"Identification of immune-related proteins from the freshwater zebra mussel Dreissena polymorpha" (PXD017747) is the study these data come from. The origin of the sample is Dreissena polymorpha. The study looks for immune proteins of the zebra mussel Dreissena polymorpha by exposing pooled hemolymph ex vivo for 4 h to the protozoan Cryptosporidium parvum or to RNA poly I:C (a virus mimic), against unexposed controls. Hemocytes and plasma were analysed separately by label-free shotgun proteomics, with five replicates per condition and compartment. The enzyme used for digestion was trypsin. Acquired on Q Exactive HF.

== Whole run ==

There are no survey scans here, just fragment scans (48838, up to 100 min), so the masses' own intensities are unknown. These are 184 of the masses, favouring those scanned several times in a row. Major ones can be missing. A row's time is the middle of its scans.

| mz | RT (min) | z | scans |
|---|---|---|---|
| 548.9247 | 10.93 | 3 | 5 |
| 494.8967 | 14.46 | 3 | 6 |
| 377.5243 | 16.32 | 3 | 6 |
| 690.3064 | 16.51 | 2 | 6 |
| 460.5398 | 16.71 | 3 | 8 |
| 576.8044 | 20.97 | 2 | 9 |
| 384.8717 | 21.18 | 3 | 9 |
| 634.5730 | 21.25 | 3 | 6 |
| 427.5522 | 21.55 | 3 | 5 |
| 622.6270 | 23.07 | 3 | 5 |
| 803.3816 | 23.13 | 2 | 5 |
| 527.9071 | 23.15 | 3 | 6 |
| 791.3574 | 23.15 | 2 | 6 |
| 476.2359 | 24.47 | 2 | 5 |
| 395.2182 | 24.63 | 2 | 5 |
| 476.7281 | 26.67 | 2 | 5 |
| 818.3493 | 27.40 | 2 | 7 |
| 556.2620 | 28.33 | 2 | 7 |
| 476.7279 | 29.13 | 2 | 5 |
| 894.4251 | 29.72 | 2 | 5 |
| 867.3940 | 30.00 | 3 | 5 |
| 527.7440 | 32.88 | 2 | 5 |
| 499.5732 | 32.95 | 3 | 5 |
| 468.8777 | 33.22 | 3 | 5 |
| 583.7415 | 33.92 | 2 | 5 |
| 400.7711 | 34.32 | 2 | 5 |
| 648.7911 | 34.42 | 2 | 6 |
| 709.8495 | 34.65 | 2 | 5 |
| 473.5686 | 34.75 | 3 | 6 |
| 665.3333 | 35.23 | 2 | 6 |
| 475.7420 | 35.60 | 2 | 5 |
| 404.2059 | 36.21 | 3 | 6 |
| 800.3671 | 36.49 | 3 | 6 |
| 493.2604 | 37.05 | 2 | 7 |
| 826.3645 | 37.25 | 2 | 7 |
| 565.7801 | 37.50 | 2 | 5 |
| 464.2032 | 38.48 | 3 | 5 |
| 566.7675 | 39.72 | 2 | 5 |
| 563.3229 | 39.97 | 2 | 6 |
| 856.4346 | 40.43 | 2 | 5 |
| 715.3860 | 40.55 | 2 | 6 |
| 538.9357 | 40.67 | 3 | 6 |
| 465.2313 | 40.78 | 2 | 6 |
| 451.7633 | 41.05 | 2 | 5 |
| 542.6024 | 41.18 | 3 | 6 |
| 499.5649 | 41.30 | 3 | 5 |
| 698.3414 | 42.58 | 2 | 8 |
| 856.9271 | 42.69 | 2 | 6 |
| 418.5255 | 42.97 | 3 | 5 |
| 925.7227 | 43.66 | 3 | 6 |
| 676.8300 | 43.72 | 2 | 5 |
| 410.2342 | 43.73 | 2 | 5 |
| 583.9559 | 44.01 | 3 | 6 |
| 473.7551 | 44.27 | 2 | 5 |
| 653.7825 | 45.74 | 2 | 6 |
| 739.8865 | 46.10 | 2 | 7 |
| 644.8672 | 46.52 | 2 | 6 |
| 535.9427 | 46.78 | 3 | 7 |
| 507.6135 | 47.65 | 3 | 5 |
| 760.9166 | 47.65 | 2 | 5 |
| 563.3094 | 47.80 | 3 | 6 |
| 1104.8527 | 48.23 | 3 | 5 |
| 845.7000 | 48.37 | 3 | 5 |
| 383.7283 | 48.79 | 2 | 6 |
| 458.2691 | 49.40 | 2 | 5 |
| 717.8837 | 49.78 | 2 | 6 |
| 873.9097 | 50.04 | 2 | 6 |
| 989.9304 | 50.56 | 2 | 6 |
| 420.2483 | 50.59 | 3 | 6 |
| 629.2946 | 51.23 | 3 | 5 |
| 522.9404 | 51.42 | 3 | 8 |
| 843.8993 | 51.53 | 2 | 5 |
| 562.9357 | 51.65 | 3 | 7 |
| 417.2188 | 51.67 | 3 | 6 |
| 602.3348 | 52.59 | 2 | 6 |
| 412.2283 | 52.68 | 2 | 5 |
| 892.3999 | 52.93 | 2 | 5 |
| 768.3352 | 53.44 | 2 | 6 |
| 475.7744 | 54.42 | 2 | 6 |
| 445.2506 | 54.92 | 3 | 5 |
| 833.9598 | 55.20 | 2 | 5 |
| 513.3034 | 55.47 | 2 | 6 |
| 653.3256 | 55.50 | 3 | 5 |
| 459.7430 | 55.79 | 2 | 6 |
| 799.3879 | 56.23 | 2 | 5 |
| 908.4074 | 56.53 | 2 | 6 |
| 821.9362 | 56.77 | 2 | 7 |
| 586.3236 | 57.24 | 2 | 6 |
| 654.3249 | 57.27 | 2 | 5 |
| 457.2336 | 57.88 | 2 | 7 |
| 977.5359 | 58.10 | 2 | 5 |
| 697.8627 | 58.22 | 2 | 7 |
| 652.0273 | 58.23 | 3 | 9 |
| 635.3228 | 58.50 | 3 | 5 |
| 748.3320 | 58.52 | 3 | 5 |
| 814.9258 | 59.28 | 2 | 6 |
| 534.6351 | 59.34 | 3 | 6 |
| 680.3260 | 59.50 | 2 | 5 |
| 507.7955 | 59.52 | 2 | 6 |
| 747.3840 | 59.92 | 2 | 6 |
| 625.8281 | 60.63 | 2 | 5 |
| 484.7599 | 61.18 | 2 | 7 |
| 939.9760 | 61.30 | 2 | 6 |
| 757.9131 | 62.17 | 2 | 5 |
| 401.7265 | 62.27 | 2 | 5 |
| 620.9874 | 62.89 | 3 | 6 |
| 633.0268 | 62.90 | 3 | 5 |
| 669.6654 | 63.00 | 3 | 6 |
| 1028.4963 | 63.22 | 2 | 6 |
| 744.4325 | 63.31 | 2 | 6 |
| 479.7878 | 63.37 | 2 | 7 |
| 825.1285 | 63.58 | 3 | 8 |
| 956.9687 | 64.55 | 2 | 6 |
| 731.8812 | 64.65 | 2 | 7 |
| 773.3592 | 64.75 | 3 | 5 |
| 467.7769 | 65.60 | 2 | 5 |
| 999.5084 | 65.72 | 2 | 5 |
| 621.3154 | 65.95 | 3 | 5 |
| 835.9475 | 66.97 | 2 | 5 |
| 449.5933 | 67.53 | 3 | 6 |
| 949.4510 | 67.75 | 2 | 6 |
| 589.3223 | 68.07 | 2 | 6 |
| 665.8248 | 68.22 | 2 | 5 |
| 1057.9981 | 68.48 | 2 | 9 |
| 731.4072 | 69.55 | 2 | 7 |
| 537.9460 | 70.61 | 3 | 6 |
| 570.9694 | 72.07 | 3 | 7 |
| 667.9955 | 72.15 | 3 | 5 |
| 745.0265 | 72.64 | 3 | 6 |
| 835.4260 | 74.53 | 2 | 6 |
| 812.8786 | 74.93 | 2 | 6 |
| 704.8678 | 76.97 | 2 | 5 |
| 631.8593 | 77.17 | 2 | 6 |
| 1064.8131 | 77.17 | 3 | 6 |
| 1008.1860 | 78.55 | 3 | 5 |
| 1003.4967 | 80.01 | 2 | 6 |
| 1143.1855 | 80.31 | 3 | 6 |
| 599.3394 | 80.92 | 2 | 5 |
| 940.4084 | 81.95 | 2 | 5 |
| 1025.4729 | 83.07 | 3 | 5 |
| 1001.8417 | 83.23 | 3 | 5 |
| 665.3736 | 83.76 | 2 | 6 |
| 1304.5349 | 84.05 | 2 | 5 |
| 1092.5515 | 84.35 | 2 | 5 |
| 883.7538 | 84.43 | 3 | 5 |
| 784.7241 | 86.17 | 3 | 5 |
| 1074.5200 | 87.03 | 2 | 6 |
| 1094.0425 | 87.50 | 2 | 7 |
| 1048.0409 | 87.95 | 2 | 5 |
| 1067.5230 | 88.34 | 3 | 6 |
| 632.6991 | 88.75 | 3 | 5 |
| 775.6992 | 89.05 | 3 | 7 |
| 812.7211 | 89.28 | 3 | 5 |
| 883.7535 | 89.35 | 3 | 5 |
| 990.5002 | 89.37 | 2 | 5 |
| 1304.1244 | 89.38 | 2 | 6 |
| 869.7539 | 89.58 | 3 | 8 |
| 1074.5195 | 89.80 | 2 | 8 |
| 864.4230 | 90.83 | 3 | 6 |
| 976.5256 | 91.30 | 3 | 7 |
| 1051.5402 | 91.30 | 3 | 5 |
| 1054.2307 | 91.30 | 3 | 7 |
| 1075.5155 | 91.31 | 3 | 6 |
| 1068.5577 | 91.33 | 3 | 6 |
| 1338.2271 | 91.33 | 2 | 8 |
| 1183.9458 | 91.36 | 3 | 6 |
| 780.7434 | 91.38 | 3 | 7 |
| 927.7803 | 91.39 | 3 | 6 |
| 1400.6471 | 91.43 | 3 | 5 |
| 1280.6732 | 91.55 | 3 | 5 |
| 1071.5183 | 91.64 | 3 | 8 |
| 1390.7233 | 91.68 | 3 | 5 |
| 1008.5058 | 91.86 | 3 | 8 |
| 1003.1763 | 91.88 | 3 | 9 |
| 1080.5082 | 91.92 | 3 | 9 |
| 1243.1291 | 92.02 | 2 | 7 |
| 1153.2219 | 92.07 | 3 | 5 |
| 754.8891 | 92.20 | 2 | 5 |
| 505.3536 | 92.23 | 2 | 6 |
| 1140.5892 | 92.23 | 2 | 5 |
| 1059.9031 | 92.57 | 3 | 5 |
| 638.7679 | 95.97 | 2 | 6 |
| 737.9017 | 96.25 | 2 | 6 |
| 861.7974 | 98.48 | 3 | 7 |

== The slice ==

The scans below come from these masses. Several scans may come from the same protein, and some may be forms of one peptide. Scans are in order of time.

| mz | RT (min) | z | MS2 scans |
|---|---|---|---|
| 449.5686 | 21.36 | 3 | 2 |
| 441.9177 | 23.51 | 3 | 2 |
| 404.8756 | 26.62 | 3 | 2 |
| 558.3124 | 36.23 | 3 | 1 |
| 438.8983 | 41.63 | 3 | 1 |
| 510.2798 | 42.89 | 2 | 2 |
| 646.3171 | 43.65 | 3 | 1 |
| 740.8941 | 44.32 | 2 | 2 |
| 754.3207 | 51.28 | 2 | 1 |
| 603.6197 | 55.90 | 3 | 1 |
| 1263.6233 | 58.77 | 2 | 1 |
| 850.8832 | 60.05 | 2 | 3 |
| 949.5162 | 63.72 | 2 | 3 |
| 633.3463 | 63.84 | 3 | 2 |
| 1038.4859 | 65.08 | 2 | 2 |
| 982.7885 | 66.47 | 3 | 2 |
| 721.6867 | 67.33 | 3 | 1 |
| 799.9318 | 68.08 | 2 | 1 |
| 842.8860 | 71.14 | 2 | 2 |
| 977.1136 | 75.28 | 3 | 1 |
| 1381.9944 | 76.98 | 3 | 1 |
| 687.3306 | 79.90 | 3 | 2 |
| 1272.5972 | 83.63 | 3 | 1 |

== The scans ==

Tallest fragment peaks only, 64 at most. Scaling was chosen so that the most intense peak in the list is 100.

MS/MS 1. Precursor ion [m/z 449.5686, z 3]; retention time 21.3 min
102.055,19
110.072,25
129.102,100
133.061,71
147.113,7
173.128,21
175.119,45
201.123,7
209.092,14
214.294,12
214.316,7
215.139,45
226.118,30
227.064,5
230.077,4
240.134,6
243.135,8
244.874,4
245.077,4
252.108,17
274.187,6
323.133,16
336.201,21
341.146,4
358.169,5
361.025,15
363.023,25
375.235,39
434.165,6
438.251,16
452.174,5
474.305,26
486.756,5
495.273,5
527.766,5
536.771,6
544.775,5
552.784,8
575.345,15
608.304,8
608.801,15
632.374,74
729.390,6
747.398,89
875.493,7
Peak labels: 175.119 = y1 +R | 274.187 = y2 +V | 375.235 = y3 +T | 474.305 = y4 +V | 575.345 = y5 +T | 632.374 = y6 +G | 747.398 = y7 +D | 875.493 = y8 +K | 438.251 = y8^2 | 495.273 = y9^2 +N | 552.784 = y10^2 +D | 243.135 = b2 +IE | 358.169 = b6^2 | 729.390 = y7-H2O | 486.756 = y9-NH3^2 | 608.304 = y11-H2O^2 | 608.801 = y11-NH3^2 | 215.139 = a2 | 173.128 = internal TV-CO | 201.123 = internal TV | 230.077 = internal DN | 245.077 = internal ED | 102.055 = E immonium
Suggested sequence: IEDNKDGTVTVR
Match confidence: high, 99%
Protein: Uncharacterized protein (DPMN_118122, A0A9D4JN80)

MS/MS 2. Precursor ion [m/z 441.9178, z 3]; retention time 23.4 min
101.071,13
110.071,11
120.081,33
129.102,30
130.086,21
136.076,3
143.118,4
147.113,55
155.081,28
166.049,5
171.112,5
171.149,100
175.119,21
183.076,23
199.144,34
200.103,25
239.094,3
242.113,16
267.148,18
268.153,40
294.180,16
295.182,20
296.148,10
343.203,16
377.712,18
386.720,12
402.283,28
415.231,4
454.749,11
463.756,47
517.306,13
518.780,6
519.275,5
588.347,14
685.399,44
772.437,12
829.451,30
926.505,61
Peak labels: 175.119 = y1 +R | 402.283 = y3 +KV | 517.306 = y4 +D | 588.347 = y5 +A | 685.399 = y6 +P | 343.203 = y6^2 | 772.437 = y7 +S | 386.720 = y7^2 | 829.451 = y8 +G | 415.231 = y8^2 | 926.505 = y9 +P | 463.756 = y9^2 | 199.144 = b2 +VV | 377.712 = y7-H2O^2 | 454.749 = y9-H2O^2 | 518.780 = y10-H2O^2 | 519.275 = y10-NH3^2 | 171.149 = a2 | 143.118 = internal VA-CO | 155.081 = internal PG | 171.112 = internal VA | 200.103 = internal AQ | 242.113 = internal PGS | 101.071 = Q immonium
Suggested sequence: VVAQPGSPADKVR
Match confidence: high, 99%
Protein: Uncharacterized protein (DPMN_118122, A0A9D4JN80)

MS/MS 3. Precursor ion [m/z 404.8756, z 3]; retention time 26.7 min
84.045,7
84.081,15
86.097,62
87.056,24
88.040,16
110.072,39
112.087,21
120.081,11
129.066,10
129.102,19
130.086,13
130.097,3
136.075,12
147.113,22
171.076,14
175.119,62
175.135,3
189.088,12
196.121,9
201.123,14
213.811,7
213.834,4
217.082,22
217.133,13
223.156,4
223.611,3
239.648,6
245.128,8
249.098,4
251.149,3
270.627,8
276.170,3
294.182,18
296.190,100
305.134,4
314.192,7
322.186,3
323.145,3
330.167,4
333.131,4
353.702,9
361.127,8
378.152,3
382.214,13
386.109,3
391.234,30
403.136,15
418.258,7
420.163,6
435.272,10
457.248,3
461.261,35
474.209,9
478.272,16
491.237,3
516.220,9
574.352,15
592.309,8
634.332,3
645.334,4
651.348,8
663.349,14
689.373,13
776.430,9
Peak labels: 147.113 = y1 +K | 294.182 = y2 +F | 391.234 = y3 +P | 196.121 = y3^2 | 592.309 = y5 +NS | 663.349 = y6 +A | 776.430 = y7 +I | 457.248 = y8^2 +H | 129.102 = y1-H2O | 130.086 = y1-NH3 | 276.170 = y2-H2O | 645.334 = y6-H2O | 420.163 = b4-NH3 | 87.056 = a1 | 322.186 = internal HIA | 323.145 = internal GQH | 84.045 = Q-NH3 immonium | 84.081 = K-NH3 immonium | 86.097 = L/I immonium | 110.072 = H immonium | 120.081 = F immonium
Suggested sequence: NGQHIANSPFK
Match confidence: high, 99%
Protein: Uncharacterized protein (DPMN_118122, A0A9D4JN80)

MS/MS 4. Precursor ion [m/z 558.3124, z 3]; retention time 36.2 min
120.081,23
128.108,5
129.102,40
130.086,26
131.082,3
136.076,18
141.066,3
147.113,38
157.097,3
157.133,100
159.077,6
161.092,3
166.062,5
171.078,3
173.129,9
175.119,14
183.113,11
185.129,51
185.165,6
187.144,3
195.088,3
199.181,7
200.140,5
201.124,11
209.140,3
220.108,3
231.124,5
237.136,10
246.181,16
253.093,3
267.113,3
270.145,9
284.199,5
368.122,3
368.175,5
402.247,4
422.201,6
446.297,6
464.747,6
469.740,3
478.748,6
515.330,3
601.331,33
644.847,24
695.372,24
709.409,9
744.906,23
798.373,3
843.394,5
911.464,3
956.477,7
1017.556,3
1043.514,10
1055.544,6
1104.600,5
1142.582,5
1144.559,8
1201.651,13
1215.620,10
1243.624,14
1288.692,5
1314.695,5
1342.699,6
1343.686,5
Peak labels: 147.113 = y1 +K | 246.181 = y2 +V | 446.297 = y4 +SL | 1104.600 = y10 | 1201.651 = y11 +P | 601.331 = y11^2 | 1288.692 = y12 +S | 644.847 = y12^2 | 695.372 = y13^2 +T | 744.906 = y14^2 +V | 185.129 = b2 +AI | 284.199 = b3 +V | 129.102 = y1-H2O | 130.086 = y1-NH3 | 157.133 = a2 | 173.129 = internal VT-CO | 183.113 = internal VT-H2O | 201.124 = internal VT
Suggested sequence: AIVTSPSGQRTESLVK
Match confidence: high, 99%
Protein: Uncharacterized protein (DPMN_118122, A0A9D4JN80)

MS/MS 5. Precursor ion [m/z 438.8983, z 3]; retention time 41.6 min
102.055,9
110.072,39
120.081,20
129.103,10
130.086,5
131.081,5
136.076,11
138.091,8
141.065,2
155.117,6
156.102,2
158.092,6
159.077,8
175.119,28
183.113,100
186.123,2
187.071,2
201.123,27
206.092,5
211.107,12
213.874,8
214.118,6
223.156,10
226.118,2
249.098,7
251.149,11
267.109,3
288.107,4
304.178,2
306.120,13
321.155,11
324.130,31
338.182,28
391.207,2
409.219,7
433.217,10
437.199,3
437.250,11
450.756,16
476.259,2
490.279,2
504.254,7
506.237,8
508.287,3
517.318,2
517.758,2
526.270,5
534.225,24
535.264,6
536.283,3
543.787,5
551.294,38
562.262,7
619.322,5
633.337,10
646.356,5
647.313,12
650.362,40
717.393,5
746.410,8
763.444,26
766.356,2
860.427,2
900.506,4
Peak labels: 175.119 = y1 +R | 338.182 = y2 +Y | 437.250 = y3 +V | 551.294 = y4 +N | 650.362 = y5 +V | 763.444 = y6 +L | 900.506 = y7 +H | 450.756 = y7^2 | 543.787 = y9^2 +GE | 158.092 = y1-NH3 | 321.155 = y2-NH3 | 633.337 = y5-NH3 | 211.107 = b2-H2O | 534.225 = b5-H2O | 647.313 = b6-H2O | 860.427 = b8-H2O | 102.055 = a1 | 201.123 = a2 | 159.077 = internal GE-CO | 186.123 = internal VN-CO | 187.071 = internal GE | 214.118 = internal VN | 223.156 = internal HL-CO | 249.098 = internal EH-H2O | 251.149 = internal HL | 267.109 = internal EH | 306.120 = internal GEH-H2O | 324.130 = internal GEH | 110.072 = H immonium | 136.076 = Y immonium
Suggested sequence: EVGEHLVNVYR
Match confidence: high, 99%
Protein: Uncharacterized protein (DPMN_118122, A0A9D4JN80)

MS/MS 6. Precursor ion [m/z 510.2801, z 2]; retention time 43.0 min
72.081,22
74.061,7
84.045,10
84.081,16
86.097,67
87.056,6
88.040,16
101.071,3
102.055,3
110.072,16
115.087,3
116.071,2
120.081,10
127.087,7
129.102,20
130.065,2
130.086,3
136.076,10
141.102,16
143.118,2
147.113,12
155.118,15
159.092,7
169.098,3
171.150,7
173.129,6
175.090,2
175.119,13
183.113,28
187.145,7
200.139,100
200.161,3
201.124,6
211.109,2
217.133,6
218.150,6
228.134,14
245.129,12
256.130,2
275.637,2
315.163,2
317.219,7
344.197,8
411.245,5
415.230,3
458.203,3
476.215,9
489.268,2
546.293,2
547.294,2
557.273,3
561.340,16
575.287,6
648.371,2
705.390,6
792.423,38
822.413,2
Peak labels: 147.113 = y1 +K | 218.150 = y2 +A | 317.219 = y3 +V | 561.340 = y5 +PF | 648.371 = y6 +S | 705.390 = y7 +G | 792.423 = y8 +S | 228.134 = b2 +NI | 315.163 = b3 +S | 129.102 = y1-H2O | 130.086 = y1-NH3 | 201.124 = y2-NH3 | 344.197 = y7-H2O^2 | 211.109 = b2-NH3 | 87.056 = a1 | 200.139 = a2 | 217.133 = internal PF-CO | 245.129 = internal PF | 72.081 = V immonium | 84.081 = K-NH3 immonium | 86.097 = L/I immonium | 120.081 = F immonium
Suggested sequence: NISGSPFVAK
Match confidence: high, 99%
Protein: Uncharacterized protein (DPMN_118122, A0A9D4JN80)

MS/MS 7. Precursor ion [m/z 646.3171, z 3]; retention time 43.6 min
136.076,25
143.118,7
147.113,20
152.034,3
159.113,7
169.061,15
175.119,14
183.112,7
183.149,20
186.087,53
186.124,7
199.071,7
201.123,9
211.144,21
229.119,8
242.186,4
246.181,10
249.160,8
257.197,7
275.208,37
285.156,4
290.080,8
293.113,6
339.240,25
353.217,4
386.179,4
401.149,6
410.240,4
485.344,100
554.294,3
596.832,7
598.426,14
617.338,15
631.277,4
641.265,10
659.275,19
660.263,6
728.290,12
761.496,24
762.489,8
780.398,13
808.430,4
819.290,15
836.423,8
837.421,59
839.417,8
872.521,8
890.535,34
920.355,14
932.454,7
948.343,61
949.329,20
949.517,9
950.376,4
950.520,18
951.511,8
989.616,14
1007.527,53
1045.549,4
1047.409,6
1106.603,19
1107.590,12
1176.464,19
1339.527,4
Peak labels: 147.113 = y1 +K | 275.208 = y2 +K | 485.344 = y4 +PI | 598.426 = y5 +I | 761.496 = y6 +Y | 890.535 = y7 +E | 989.616 = y8 +V | 386.179 = b3 +DNR | 659.275 = b6 +DGT | 819.290 = b7 +C(cam) | 948.343 = b8 +E | 1047.409 = b9 +V | 1176.464 = b10 +E | 1339.527 = b11 +Y | 257.197 = y2-H2O | 872.521 = y7-H2O | 641.265 = b6-H2O | 401.149 = b7-H2O^2 | 631.277 = a6 | 920.355 = a8 | 183.149 = internal IP-CO | 201.123 = internal EV-CO | 211.144 = internal IP | 229.119 = internal EV | 242.186 = internal IK | 290.080 = internal C(cam)E | 293.113 = internal EY | 339.240 = internal PIK | 136.076 = Y immonium
Suggested sequence: DNRDGTC(cam)EVEYIPIKK
Match confidence: high, 99%
Protein: Uncharacterized protein (DPMN_118122, A0A9D4JN80)

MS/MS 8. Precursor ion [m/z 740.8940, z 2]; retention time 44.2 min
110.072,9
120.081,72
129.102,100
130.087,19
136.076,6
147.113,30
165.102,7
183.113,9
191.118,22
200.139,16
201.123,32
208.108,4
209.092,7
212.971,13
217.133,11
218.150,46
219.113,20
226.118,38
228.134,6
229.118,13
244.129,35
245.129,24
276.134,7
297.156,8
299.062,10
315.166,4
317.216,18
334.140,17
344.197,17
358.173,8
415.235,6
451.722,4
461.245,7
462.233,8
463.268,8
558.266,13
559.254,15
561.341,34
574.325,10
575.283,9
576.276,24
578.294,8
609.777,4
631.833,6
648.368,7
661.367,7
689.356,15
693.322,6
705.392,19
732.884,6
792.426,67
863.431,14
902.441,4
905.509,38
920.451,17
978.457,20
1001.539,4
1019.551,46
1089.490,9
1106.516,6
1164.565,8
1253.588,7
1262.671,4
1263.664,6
Compared with scan 6, this peptide measures about 461.23 Da heavier. Shared peaks include that scan's y1, y2, y3, y5, y6, y7 and y8. Moved by the same mass: scan 6's b2 to 689.356 (b6 here).
Peak labels: 147.113 = y1 +K | 218.150 = y2 +A | 317.216 = y3 +V | 561.341 = y5 +PF | 648.368 = y6 +S | 705.392 = y7 +G | 792.426 = y8 +S | 905.509 = y9 +I | 1019.551 = y10 +N | 574.325 = y11^2 +K | 1262.671 = y12 +D | 631.833 = y12^2 | 219.113 = b2 +FA | 334.140 = b3 +D | 462.233 = b4 +K | 576.276 = b5 +N | 689.356 = b6 +I | 920.451 = b9 +SGS | 1164.565 = b11 +PF | 129.102 = y1-H2O | 130.087 = y1-NH3 | 200.139 = y2-H2O | 201.123 = y2-NH3 | 344.197 = y7-H2O^2 | 1001.539 = y10-H2O | 558.266 = b5-H2O | 559.254 = b5-NH3 | 902.441 = b9-H2O | 451.722 = b9-H2O^2 | 191.118 = a2 | 661.367 = a6 | 217.133 = internal PF-CO | 228.134 = internal NI | 244.129 = internal DK | 245.129 = internal PF | 315.166 = internal ADK | 358.173 = internal DKN | 415.235 = internal PFVA | 120.081 = F immonium
Suggested sequence: FADKNISGSPFVAK
Match confidence: high, 99%
Protein: Uncharacterized protein (DPMN_118122, A0A9D4JN80)

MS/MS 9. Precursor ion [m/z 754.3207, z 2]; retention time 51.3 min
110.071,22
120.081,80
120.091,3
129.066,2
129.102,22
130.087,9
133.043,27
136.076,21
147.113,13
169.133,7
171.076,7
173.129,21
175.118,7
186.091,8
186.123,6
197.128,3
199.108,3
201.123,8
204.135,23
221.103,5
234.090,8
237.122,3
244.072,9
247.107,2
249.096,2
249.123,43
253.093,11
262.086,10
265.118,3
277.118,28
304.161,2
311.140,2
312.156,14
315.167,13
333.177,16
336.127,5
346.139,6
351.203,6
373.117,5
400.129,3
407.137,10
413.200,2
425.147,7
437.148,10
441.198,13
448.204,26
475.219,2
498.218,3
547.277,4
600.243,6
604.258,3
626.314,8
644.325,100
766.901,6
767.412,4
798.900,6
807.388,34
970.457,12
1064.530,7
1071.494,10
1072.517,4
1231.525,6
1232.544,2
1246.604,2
Peak labels: 147.113 = y1 +K | 204.135 = y2 +G | 333.177 = y3 +E | 448.204 = y4 +D | 547.277 = y5 +V | 644.325 = y6 +P | 807.388 = y7 +Y | 970.457 = y8 +Y | 1071.494 = y9 +T | 1231.525 = y10 +C(cam) | 277.118 = b2 +FE | 437.148 = b3 +C(cam) | 129.102 = y1-H2O | 130.087 = y1-NH3 | 186.123 = y2-H2O | 315.167 = y3-H2O | 626.314 = y6-H2O | 249.123 = a2 | 169.133 = internal PV-CO | 197.128 = internal PV | 234.090 = internal C(cam)T-CO | 237.122 = internal TY-CO | 247.107 = internal TY-H2O | 262.086 = internal C(cam)T | 265.118 = internal TY | 312.156 = internal PVD | 407.137 = internal C(cam)TY-H2O | 425.147 = internal C(cam)TY | 441.198 = internal PVDE | 475.219 = internal YPVD | 498.218 = internal PVDEG | 120.081 = F immonium | 133.043 = C(cam) immonium | 136.076 = Y immonium
Suggested sequence: FEC(cam)TYYPVDEGK
Match confidence: fairly high, 90%
Protein: Uncharacterized protein (DPMN_118122, A0A9D4JN80)

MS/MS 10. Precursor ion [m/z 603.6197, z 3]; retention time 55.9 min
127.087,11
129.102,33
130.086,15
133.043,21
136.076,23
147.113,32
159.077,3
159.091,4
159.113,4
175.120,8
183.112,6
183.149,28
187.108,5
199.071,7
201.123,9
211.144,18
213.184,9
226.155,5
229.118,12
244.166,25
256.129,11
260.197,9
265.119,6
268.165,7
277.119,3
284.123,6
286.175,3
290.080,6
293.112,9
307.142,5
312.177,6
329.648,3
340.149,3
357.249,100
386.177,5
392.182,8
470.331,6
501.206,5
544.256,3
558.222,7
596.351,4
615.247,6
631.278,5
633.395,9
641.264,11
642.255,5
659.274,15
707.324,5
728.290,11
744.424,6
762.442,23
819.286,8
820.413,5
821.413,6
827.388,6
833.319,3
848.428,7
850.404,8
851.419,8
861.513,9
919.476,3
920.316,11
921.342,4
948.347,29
Relative to scan 7, the neutral mass is about 128.09 Da lighter. The peaks in common include that scan's b3, b6, b8 and y1. Moved by the same mass: scan 7's y4 to 357.249 (y3 here), y5 to 470.331 (y4 here), y6 to 633.395 (y5 here), y7 to 762.442 (y6 here), y8 to 861.513 (y7 here).
Peak labels: 147.113 = y1 +K | 260.197 = y2 +I | 357.249 = y3 +P | 470.331 = y4 +I | 633.395 = y5 +Y | 762.442 = y6 +E | 861.513 = y7 +V | 386.177 = b3 +DNR | 501.206 = b4 +D | 558.222 = b5 +G | 659.274 = b6 +T | 948.347 = b8 +C(cam)E | 129.102 = y1-H2O | 130.086 = y1-NH3 | 744.424 = y6-H2O | 641.264 = b6-H2O | 642.255 = b6-NH3 | 631.278 = a6 | 159.077 = internal GT | 183.149 = internal IP-CO | 201.123 = internal EV-CO | 211.144 = internal IP | 229.118 = internal EV | 265.119 = internal EY-CO | 290.080 = internal C(cam)E | 293.112 = internal EY | 392.182 = internal VEY | 133.043 = C(cam) immonium | 136.076 = Y immonium
Suggested sequence: DNRDGTC(cam)EVEYIPIK
Match confidence: high, 99%
Protein: Uncharacterized protein (DPMN_118122, A0A9D4JN80)

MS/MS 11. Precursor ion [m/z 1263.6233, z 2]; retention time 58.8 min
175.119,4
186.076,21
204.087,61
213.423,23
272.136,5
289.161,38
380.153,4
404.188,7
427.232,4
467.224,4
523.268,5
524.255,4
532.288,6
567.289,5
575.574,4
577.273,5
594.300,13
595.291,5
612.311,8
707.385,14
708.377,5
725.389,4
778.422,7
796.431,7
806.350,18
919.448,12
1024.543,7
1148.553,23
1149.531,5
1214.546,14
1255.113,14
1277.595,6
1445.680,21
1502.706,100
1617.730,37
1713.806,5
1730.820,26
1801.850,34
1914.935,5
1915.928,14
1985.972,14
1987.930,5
Peak labels: 175.119 = y1 +R | 289.161 = y2 +N | 404.188 = y3 +D | 532.288 = y4 +K | 806.350 = y6 +NC(cam) | 919.448 = y7 +I | 1148.553 = y9 +TQ | 1277.595 = y10 +E | 1445.680 = y12 +PA | 1502.706 = y13 +G | 1617.730 = y14 +D | 1730.820 = y15 +I | 1801.850 = y16 +A | 1914.935 = y17 +L | 1985.972 = y18 +A | 612.311 = b8 | 725.389 = b9 +L | 796.431 = b10 +A | 1024.543 = b12 +ID | 272.136 = y2-NH3 | 1713.806 = y15-NH3 | 523.268 = b7-H2O | 524.255 = b7-NH3 | 594.300 = b8-H2O | 595.291 = b8-NH3 | 707.385 = b9-H2O | 708.377 = b9-NH3 | 778.422 = b10-H2O | 1255.113 = prec-NH3^2
Suggested sequence: GAGQGGLALAIDGPAETQINC(cam)KDNR
Match confidence: high, 99%
Protein: Uncharacterized protein (DPMN_118122, A0A9D4JN80)

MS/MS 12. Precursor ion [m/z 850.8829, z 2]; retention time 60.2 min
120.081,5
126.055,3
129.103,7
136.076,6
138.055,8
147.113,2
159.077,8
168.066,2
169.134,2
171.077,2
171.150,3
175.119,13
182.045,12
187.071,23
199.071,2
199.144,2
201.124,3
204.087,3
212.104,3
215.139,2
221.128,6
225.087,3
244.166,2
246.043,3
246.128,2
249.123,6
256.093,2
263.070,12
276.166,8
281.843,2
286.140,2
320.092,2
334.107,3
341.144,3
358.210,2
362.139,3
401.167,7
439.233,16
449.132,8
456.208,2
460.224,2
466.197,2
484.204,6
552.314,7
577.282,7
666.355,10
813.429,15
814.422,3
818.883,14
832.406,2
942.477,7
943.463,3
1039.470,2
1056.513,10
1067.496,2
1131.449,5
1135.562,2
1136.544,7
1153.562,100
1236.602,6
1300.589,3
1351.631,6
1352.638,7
Peak labels: 175.119 = y1 +R | 276.166 = y2 +T | 439.233 = y3 +Y | 552.314 = y4 +I | 666.355 = y5 +N | 813.429 = y6 +F | 942.477 = y7 +E | 1056.513 = y8 +N | 1153.562 = y9 +P | 577.282 = y9^2 | 1300.589 = y10 +M(ox) | 187.071 = b2 +GE | 286.140 = b3 +V | 401.167 = b4 +D | 1039.470 = y8-NH3 | 1135.562 = y9-H2O | 1136.544 = y9-NH3 | 1236.602 = y10-CH4SO | 1351.631 = y11-CH4SO | 484.204 = b5-CH4SO | 1131.449 = b10-H2O | 159.077 = a2 | 818.883 = prec-CH4SO^2 | 212.104 = internal PN | 263.070 = internal DM(ox) | 341.144 = internal PNE | 362.139 = internal VDM(ox) | 120.081 = F immonium | 136.076 = Y immonium | 1352.638 = y11-CH4SO M+1
Suggested sequence: GEVDM(ox)PNEFNIYTR
Match confidence: high, 99%
Protein: Uncharacterized protein (DPMN_118122, A0A9D4JN80)

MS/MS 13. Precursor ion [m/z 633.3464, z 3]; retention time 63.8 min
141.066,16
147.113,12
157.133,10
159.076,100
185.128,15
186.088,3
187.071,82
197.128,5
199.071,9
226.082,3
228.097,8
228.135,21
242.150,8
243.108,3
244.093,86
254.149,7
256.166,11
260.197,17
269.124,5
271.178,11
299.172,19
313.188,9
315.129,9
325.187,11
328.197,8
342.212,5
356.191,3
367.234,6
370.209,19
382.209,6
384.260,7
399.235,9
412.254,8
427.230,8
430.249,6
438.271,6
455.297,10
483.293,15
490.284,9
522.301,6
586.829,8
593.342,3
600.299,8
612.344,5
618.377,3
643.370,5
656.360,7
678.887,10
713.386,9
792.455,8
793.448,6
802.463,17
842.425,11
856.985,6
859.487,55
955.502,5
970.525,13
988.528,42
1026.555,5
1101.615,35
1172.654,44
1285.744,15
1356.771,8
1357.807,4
Peak labels: 147.113 = y1 +K | 260.197 = y2 +I | 490.284 = y4 +TE | 618.377 = y5 +K | 802.463 = y7 +PS | 859.487 = y8 +G | 430.249 = y8^2 | 988.528 = y9 +E | 1101.615 = y10 +I | 1172.654 = y11 +A | 586.829 = y11^2 | 1285.744 = y12 +L | 643.370 = y12^2 | 1356.771 = y13 +A | 678.887 = y13^2 | 792.455 = y16^2 +GGL | 187.071 = b2 +DA | 244.093 = b3 +G | 315.129 = b4 +A | 970.525 = y9-H2O | 226.082 = b3-H2O | 159.076 = a2 | 157.133 = internal LA-CO | 185.128 = internal LA | 186.088 = internal GAG | 228.135 = internal GGL | 242.150 = internal GLA | 243.108 = internal GAGG | 256.166 = internal ALA | 299.172 = internal AGGL | 313.188 = internal PSK | 370.209 = internal GPSK | 656.360 = internal PSKTEI
Suggested sequence: DAGAGGLALAIEGPSKTEIK
Match confidence: high, 99%
Protein: Uncharacterized protein (DPMN_118122, A0A9D4JN80)

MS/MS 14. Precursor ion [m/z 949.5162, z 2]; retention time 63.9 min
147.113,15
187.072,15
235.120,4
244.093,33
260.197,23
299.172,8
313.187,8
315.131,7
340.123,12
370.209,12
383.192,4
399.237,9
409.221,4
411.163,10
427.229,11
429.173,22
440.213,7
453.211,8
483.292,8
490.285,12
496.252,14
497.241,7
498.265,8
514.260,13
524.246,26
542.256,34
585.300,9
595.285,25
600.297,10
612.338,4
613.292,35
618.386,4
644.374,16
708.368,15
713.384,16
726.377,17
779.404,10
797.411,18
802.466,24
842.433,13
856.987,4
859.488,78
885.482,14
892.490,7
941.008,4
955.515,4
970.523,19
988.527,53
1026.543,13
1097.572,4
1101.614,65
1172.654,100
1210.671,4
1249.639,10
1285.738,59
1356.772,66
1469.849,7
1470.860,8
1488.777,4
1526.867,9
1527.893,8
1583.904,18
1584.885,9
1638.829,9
Same neutral mass as scan 13, in a different charge state and at about the same time. The peaks in common include that scan's y5, y7, y8, y9, y10, y11, y12 and y13.
Peak labels: 147.113 = y1 +K | 260.197 = y2 +I | 490.285 = y4 +TE | 618.386 = y5 +K | 802.466 = y7 +PS | 859.488 = y8 +G | 988.527 = y9 +E | 1101.614 = y10 +I | 1172.654 = y11 +A | 1285.738 = y12 +L | 1356.772 = y13 +A | 1469.849 = y14 +L | 1526.867 = y15 +G | 1583.904 = y16 +G | 187.072 = b2 +DA | 244.093 = b3 +G | 315.131 = b4 +A | 429.173 = b6 +GG | 542.256 = b7 +L | 613.292 = b8 +A | 726.377 = b9 +L | 797.411 = b10 +A | 1638.829 = b18 | 970.523 = y9-H2O | 411.163 = b6-H2O | 524.246 = b7-H2O | 595.285 = b8-H2O | 708.368 = b9-H2O | 779.404 = b10-H2O | 892.490 = b11-H2O | 514.260 = a7 | 585.300 = a8 | 941.008 = prec-NH3^2 | 299.172 = internal AGGL | 313.187 = internal PSK | 370.209 = internal GPSK | 1470.860 = y14 M+1
Suggested sequence: DAGAGGLALAIEGPSKTEIK
Match confidence: high, 99%
Protein: Uncharacterized protein (DPMN_118122, A0A9D4JN80)

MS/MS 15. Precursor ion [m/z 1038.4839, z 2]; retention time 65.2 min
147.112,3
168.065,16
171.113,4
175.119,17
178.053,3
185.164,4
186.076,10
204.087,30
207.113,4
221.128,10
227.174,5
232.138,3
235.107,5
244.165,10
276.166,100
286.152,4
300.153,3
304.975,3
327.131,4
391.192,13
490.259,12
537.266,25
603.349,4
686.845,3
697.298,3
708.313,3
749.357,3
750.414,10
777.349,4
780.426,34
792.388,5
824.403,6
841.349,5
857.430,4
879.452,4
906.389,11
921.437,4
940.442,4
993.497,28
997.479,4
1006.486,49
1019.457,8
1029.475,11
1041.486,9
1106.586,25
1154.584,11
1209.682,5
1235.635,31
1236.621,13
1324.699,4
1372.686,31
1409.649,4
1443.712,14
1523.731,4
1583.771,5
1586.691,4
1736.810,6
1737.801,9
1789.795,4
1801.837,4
Peak labels: 175.119 = y1 +R | 276.166 = y2 +T | 391.192 = y3 +D | 490.259 = y4 +V | 603.349 = y5 +I | 750.414 = y6 +F | 879.452 = y7 +E | 993.497 = y8 +N | 1106.586 = y9 +I | 1235.635 = y10 +E | 1372.686 = y11 +H | 686.845 = y11^2 | 1443.712 = y12 +A | 824.403 = y14^2 +GM(ox) | 171.113 = b2 +GL | 300.153 = b3 +E | 841.349 = b8 | 1586.691 = b14 | 1583.771 = y14-CH4SO | 792.388 = y14-CH4SO^2 | 777.349 = b8-CH4SO | 906.389 = b9-CH4SO | 1736.810 = b16-CH4SO | 1006.486 = prec-CH4SO^2 | 1029.475 = prec-H2O^2 | 1737.801 = b16-CH4SO M+1
Suggested sequence: GLEEGM(ox)AHEINEFIVDTR
Match confidence: fairly high, 90%
Protein: Uncharacterized protein (DPMN_118122, A0A9D4JN80)

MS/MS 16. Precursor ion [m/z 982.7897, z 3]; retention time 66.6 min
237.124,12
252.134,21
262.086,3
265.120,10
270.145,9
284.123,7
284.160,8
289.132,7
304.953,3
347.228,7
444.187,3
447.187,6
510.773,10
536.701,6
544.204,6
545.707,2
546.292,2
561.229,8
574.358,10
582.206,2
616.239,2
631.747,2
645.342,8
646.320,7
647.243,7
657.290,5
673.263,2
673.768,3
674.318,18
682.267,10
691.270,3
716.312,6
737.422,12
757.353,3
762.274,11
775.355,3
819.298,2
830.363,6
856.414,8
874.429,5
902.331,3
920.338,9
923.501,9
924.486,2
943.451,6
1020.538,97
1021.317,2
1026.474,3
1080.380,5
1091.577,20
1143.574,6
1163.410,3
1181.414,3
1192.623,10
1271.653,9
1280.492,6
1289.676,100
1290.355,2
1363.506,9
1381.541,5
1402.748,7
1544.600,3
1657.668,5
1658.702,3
Peak labels: 347.228 = y3 +TVK | 574.358 = y5 +NI | 737.422 = y6 +Y | 1020.538 = y9 +PGE | 510.773 = y9^2 | 1091.577 = y10 +A | 546.292 = y10^2 | 1192.623 = y11 +T | 1289.676 = y12 +P | 645.342 = y12^2 | 1402.748 = y13 +L | 289.132 = b2 +C(cam)K | 647.243 = b5 +DNE | 762.274 = b6 +D | 819.298 = b7 +G | 920.338 = b8 +T | 1080.380 = b9 +C(cam) | 1181.414 = b10 +T | 1280.492 = b11 +V | 1381.541 = b12 +T | 691.270 = b12^2 | 1544.600 = b13 +Y | 1657.668 = b14 +L | 1271.653 = y12-H2O | 902.331 = b8-H2O | 1163.410 = b10-H2O | 582.206 = b10-H2O^2 | 631.747 = b11-H2O^2 | 682.267 = b12-H2O^2 | 237.124 = internal TY-CO | 252.134 = internal PTA-H2O | 262.086 = internal TC(cam) | 265.120 = internal TY | 270.145 = internal PTA | 284.123 = internal PGE | 447.187 = internal PGEY | 561.229 = internal PGEYN | 674.318 = internal PGEYNI
Suggested sequence: C(cam)KDNEDGTC(cam)TVTYLPTAPGEYNITVK
Match confidence: high, 99%
Protein: Uncharacterized protein (DPMN_118122, A0A9D4JN80)

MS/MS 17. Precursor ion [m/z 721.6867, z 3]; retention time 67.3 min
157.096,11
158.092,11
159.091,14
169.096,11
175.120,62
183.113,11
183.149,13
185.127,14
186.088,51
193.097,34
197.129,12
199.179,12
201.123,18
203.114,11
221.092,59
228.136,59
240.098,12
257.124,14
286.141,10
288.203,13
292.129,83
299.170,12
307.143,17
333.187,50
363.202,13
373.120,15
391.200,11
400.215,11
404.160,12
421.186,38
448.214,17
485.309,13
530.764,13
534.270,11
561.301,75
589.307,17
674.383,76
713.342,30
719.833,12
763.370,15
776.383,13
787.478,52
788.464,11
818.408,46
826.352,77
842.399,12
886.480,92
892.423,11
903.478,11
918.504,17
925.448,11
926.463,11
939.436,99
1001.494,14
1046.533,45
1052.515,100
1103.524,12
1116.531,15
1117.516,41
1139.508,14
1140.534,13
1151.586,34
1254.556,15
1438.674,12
Peak labels: 307.143 = y2 +C(cam)K | 421.186 = y3 +N | 534.270 = y4 +I | 763.370 = y6 +TQ | 892.423 = y7 +E | 530.764 = y9^2 +PA | 1117.516 = y10 +G | 1254.556 = y11 +D(na) | 1438.674 = y13 +AI | 719.833 = y13^2 | 776.383 = y14^2 +L | 925.448 = y18^2 | 186.088 = b3 +GAG | 1046.533 = b12 | 1103.524 = b13 +G | 404.160 = y3-NH3 | 158.092 = a3
Suggested sequence: GAGQGGLALAIDGPAETQINC(cam)K, carrying a sodium ion in place of a proton (+21.982 Da) at an undetermined site
Match confidence: fairly high, 90%
Protein: Uncharacterized protein (DPMN_118122, A0A9D4JN80)

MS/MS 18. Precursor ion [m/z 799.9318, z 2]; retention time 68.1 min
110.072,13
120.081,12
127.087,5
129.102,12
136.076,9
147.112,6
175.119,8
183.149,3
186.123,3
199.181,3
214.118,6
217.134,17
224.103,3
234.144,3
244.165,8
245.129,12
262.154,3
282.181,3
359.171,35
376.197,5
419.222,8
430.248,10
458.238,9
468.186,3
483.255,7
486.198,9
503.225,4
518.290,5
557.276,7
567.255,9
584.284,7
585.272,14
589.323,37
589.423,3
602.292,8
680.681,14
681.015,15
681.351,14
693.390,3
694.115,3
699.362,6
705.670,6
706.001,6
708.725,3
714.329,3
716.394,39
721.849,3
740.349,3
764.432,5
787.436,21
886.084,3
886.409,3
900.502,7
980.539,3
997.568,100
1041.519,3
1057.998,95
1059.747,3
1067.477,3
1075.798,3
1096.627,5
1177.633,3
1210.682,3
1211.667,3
Peak labels: 147.112 = y1 +K | 234.144 = y2 +S | 419.222 = y4 +NA | 518.290 = y5 +V | 716.394 = y7 +PT | 787.436 = y8 +A | 900.502 = y9 +I | 997.568 = y10 +P | 1096.627 = y11 +V | 1210.682 = y12 +N | 503.225 = b5 | 602.292 = b6 +V | 980.539 = b10 | 129.102 = y1-H2O | 699.362 = y7-NH3 | 224.103 = b3-H2O | 486.198 = b5-NH3 | 584.284 = b6-H2O | 585.272 = b6-NH3 | 214.118 = a3 | 282.181 = internal PIA | 359.171 = internal PFN | 458.238 = internal PFNV | 483.255 = internal PTVNA | 120.081 = F immonium
Suggested sequence: GSPFNVPIAPTVNASK
Match confidence: high, 99%
Protein: Uncharacterized protein (DPMN_118122, A0A9D4JN80)

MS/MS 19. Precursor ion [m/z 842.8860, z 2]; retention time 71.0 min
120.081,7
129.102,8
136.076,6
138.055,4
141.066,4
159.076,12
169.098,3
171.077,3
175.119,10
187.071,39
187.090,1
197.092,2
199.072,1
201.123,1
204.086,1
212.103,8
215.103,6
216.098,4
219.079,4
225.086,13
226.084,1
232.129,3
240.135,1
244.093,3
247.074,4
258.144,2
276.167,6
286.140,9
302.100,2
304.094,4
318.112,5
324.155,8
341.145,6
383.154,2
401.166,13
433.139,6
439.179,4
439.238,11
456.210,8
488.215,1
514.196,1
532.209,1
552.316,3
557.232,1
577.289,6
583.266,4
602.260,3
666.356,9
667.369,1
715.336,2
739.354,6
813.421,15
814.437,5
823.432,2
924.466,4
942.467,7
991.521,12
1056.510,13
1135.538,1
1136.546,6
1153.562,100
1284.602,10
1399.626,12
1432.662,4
Compared with scan 12, the neutral mass is about 15.99 Da lighter. The peaks in common include that scan's y2, y4, y5, y6, y7, y8, y9 and y9^2. Shifted by that mass: scan 12's y10 to 1284.602.
Peak labels: 175.119 = y1 +R | 276.167 = y2 +T | 552.316 = y4 +IY | 666.356 = y5 +N | 813.421 = y6 +F | 942.467 = y7 +E | 1056.510 = y8 +N | 1153.562 = y9 +P | 577.289 = y9^2 | 1284.602 = y10 +M | 1399.626 = y11 +D | 187.071 = b2 +GE | 286.140 = b3 +V | 401.166 = b4 +D | 532.209 = b5 +M | 1136.546 = y9-NH3 | 383.154 = b4-H2O | 514.196 = b5-H2O | 159.076 = a2 | 258.144 = a3 | 212.103 = internal PN | 215.103 = internal VD | 216.098 = internal NE-CO | 219.079 = internal DM-CO | 226.084 = internal NE-H2O | 244.093 = internal NE | 247.074 = internal DM | 341.145 = internal PNE | 488.215 = internal PNEF | 602.260 = internal PNEFN | 715.336 = internal PNEFNI | 120.081 = F immonium | 136.076 = Y immonium
Suggested sequence: GEVDMPNEFNIYTR
Match confidence: high, 99%
Protein: Uncharacterized protein (DPMN_118122, A0A9D4JN80)

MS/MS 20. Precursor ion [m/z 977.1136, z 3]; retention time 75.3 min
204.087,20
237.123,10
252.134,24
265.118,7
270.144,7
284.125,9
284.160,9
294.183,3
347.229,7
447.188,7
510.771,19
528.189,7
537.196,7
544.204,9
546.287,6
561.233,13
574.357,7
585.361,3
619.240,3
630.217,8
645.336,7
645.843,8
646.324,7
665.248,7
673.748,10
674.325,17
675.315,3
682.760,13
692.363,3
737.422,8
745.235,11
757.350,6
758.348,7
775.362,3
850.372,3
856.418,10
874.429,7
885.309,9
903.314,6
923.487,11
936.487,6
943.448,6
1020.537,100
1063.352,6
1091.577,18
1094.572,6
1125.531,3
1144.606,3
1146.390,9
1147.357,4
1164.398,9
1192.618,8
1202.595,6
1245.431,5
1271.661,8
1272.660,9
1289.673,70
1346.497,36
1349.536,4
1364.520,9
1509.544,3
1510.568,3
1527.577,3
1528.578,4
Relative to scan 16, this peptide measures about 17.03 Da lighter. The peaks in common include scan 16's y6, y9, y9^2, y10, y10^2, y11, y12 and y12^2. Moved by the same mass: that scan's b5 to 630.217, b6 to 745.235, b8 to 903.314, b9 to 1063.352, b10 to 1164.398.
Peak labels: 347.229 = y3 +TVK | 574.357 = y5 +NI | 737.422 = y6 +Y | 923.487 = y8 +GE | 1020.537 = y9 +P | 510.771 = y9^2 | 1091.577 = y10 +A | 546.287 = y10^2 | 1192.618 = y11 +T | 1289.673 = y12 +P | 645.336 = y12^2 | 630.217 = b5 | 745.235 = b6 +D | 903.314 = b8 +GT | 1063.352 = b9 +C(cam) | 1164.398 = b10 +T | 1364.520 = b12 +VT | 682.760 = b12^2 | 1527.577 = b13 +Y | 1271.661 = y12-H2O | 1272.660 = y12-NH3 | 885.309 = b8-H2O | 1146.390 = b10-H2O | 1147.357 = b10-NH3 | 1245.431 = b11-H2O | 1346.497 = b12-H2O | 673.748 = b12-H2O^2 | 1509.544 = b13-H2O | 1510.568 = b13-NH3 | 237.123 = internal TY-CO | 252.134 = internal PTA-H2O | 265.118 = internal TY | 270.144 = internal PTA | 284.125 = internal PGE | 447.188 = internal PGEY | 561.233 = internal PGEYN | 645.843 = y12^2 M+1 | 1528.578 = b13 M+1
Suggested sequence: C(pyrocam)KDNEDGTC(cam)TVTYLPTAPGEYNITVK
Match confidence: medium, 70%
Protein: Uncharacterized protein (DPMN_118122, A0A9D4JN80), if the peptide is right

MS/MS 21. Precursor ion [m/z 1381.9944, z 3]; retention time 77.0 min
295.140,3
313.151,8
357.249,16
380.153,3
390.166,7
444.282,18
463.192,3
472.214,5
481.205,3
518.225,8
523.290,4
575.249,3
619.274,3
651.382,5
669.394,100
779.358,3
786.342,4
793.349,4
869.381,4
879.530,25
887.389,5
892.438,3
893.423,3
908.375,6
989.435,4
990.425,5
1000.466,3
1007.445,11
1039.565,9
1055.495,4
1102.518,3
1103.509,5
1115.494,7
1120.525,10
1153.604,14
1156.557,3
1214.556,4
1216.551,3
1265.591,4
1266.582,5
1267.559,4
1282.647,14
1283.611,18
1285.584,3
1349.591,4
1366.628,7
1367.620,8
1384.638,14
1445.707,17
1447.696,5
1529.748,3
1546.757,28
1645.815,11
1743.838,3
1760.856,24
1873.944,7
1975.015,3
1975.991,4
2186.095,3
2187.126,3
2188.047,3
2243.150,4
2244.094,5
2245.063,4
Peak labels: 357.249 = y3 +PIK | 444.282 = y4 +S | 669.394 = y6 +PQ | 879.530 = y8 +PI | 1039.565 = y9 +C(cam) | 1153.604 = y10 +N | 1282.647 = y11 +E | 1445.707 = y12 +Y | 1546.757 = y13 +T | 1645.815 = y14 +V | 1760.856 = y15 +D | 1873.944 = y16 +I | 2186.095 = y19 +PNT | 472.214 = b4 | 793.349 = b7 +GTY | 908.375 = b8 +D | 1007.445 = b9 +V | 1120.525 = b10 +L | 1384.638 = b12 +YT | 651.382 = y6-H2O | 1743.838 = y15-NH3 | 989.435 = b9-H2O | 990.425 = b9-NH3 | 1102.518 = b10-H2O | 1103.509 = b10-NH3 | 1265.591 = b11-H2O | 1366.628 = b12-H2O | 1367.620 = b12-NH3 | 295.140 = internal PNT-H2O | 313.151 = internal PNT | 390.166 = internal PYE | 518.225 = internal PYEQ | 523.290 = internal PIPQS | 575.249 = internal PYEQG
Suggested sequence: NNKDGTYDVLYTPYEQGPNTIDVTYENC(cam)PIPQSPIK
Match confidence: high, 99%
Protein: Uncharacterized protein (DPMN_118122, A0A9D4JN80)

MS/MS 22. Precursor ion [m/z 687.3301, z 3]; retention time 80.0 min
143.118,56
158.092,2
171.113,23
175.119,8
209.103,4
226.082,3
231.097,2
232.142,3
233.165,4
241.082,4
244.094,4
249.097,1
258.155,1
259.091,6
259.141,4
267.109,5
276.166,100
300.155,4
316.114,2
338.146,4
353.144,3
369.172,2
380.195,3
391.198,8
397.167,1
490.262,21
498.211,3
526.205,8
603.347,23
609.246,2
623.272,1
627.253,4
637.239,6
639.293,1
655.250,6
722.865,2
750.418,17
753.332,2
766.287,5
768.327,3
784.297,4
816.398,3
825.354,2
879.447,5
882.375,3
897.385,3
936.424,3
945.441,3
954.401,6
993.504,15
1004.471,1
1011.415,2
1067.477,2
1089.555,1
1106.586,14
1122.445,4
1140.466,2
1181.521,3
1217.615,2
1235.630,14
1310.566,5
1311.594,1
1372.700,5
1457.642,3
Against scan 15, this peptide measures about 15.98 Da lighter. The peaks in common include that scan's y4, y5, y6, y7, y8, y9, y10 and y11. Moved by the same mass, divided by the ion's charge: scan 15's b8 to 825.354, y14^2 to 816.398.
Peak labels: 175.119 = y1 +R | 276.166 = y2 +T | 391.198 = y3 +D | 490.262 = y4 +V | 603.347 = y5 +I | 750.418 = y6 +F | 879.447 = y7 +E | 993.504 = y8 +N | 1106.586 = y9 +I | 1235.630 = y10 +E | 1372.700 = y11 +H | 816.398 = y14^2 +GMA | 945.441 = y16^2 +EE | 171.113 = b2 +GL | 300.155 = b3 +E | 825.354 = b8 | 954.401 = b9 +E | 1067.477 = b10 +I | 1181.521 = b11 +N | 1310.566 = b12 +E | 1457.642 = b13 +F | 158.092 = y1-NH3 | 258.155 = y2-H2O | 259.141 = y2-NH3 | 1089.555 = y9-NH3 | 1217.615 = y10-H2O | 936.424 = y16-H2O^2 | 143.118 = a2 | 209.103 = internal AH | 226.082 = internal NE-H2O | 231.097 = internal EE-CO | 241.082 = internal EE-H2O | 244.094 = internal NE | 249.097 = internal HE-H2O | 259.091 = internal EE | 267.109 = internal HE | 316.114 = internal EEG | 338.146 = internal AHE | 380.195 = internal HEI | 397.167 = internal GMAH
Suggested sequence: GLEEGMAHEINEFIVDTR
Match confidence: high, 99%
Protein: Uncharacterized protein (DPMN_118122, A0A9D4JN80)

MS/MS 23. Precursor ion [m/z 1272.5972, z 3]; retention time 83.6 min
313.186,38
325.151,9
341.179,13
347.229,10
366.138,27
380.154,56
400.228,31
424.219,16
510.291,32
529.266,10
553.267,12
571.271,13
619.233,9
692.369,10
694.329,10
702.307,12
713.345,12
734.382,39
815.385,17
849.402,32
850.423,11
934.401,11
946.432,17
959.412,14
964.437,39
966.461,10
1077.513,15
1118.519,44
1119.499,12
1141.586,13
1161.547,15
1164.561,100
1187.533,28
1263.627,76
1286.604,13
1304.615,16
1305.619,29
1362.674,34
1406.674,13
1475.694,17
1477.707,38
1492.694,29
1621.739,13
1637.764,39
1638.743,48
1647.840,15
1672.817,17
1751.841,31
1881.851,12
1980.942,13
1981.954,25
Peak labels: 347.229 = y3 +SIK | 510.291 = y4 +Y | 734.382 = y6 +SH | 849.402 = y7 +D | 964.437 = y8 +D | 1077.513 = y9 +L | 1164.561 = y10 +S | 1263.627 = y11 +V | 1362.674 = y12 +V | 1477.707 = y13 +D | 1637.764 = y14 +C(cam) | 1980.942 = y17 +TEL | 815.385 = b8 | 946.432 = b9 +M | 1118.519 = b11 +TA | 1304.615 = b13 +SV | 1492.694 = b15 +TS | 1621.739 = y30-H2O^2 | 1187.533 = b12-H2O | 1286.604 = b13-H2O | 341.179 = internal PSGV | 571.271 = internal PSGVTE | 1305.619 = b13 M+1 | 1981.954 = y17 M+1
Suggested sequence: IPGTSPFDMTASVTSPSGVTELC(cam)DVVSLDDSHYSIK selected as M+3
Match confidence: fairly high, 90%
Protein: Uncharacterized protein (DPMN_118122, A0A9D4JN80)

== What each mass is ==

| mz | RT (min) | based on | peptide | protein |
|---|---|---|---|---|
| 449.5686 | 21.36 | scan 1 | IEDNKDGTVTVR | Uncharacterized protein (A0A9D4JN80) |
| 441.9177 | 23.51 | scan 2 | VVAQPGSPADKVR | Uncharacterized protein (A0A9D4JN80) |
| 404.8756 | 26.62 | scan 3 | NGQHIANSPFK | Uncharacterized protein (A0A9D4JN80) |
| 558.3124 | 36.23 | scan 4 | AIVTSPSGQRTESLVK | Uncharacterized protein (A0A9D4JN80) |
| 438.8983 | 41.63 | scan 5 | EVGEHLVNVYR | Uncharacterized protein (A0A9D4JN80) |
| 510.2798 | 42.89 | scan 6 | NISGSPFVAK | Uncharacterized protein (A0A9D4JN80) |
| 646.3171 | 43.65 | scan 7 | DNRDGTC(cam)EVEYIPIKK | Uncharacterized protein (A0A9D4JN80) |
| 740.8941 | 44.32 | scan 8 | FADKNISGSPFVAK | Uncharacterized protein (A0A9D4JN80) |
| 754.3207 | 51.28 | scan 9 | FEC(cam)TYYPVDEGK | Uncharacterized protein (A0A9D4JN80) |
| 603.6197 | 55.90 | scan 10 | DNRDGTC(cam)EVEYIPIK | Uncharacterized protein (A0A9D4JN80) |
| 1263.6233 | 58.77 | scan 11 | GAGQGGLALAIDGPAETQINC(cam)KDNR | Uncharacterized protein (A0A9D4JN80) |
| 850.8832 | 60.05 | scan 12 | GEVDM(ox)PNEFNIYTR | Uncharacterized protein (A0A9D4JN80) |
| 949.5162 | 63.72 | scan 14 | DAGAGGLALAIEGPSKTEIK | Uncharacterized protein (A0A9D4JN80) |
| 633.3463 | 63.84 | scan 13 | DAGAGGLALAIEGPSKTEIK | Uncharacterized protein (A0A9D4JN80) |
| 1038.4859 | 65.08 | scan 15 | GLEEGM(ox)AHEINEFIVDTR | Uncharacterized protein (A0A9D4JN80) |
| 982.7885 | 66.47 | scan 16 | C(cam)KDNEDGTC(cam)TVTYLPTAPGEYNITVK | Uncharacterized protein (A0A9D4JN80) |
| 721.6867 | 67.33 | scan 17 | GAGQGGLALAIDGPAETQINC(cam)K with a sodium ion in place of a proton (+21.982 Da); the site is not settled | Uncharacterized protein (A0A9D4JN80) |
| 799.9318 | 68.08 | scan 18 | GSPFNVPIAPTVNASK | Uncharacterized protein (A0A9D4JN80) |
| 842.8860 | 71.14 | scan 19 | GEVDMPNEFNIYTR | Uncharacterized protein (A0A9D4JN80) |
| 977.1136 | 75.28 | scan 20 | C(pyrocam)KDNEDGTC(cam)TVTYLPTAPGEYNITVK (uncertain) | Uncharacterized protein (A0A9D4JN80), if the peptide is right |
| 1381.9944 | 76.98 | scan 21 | NNKDGTYDVLYTPYEQGPNTIDVTYENC(cam)PIPQSPIK | Uncharacterized protein (A0A9D4JN80) |
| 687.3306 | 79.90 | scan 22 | GLEEGMAHEINEFIVDTR | Uncharacterized protein (A0A9D4JN80) |
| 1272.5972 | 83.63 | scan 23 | IPGTSPFDMTASVTSPSGVTELC(cam)DVVSLDDSHYSIK selected as M+3 | Uncharacterized protein (A0A9D4JN80) |

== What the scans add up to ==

- Scans 1, 2, 3, 4, 5, 6, 7, 8, 9, 10, 11, 12, 13, 14, 15, 16, 17, 18, 19, 21, 22 and 23: 19 peptides of Uncharacterized protein (DPMN_118122, A0A9D4JN80). These scans cover residues 2524-2575, 2611-2648, 2664-2679, 2736-2747, 2766-2778, 3015-3026, 3087-3146, 3208-3229, 3249-3266, 3361-3396 and 3446-3459 of its 3838 residues. Scan 20 may belong here too.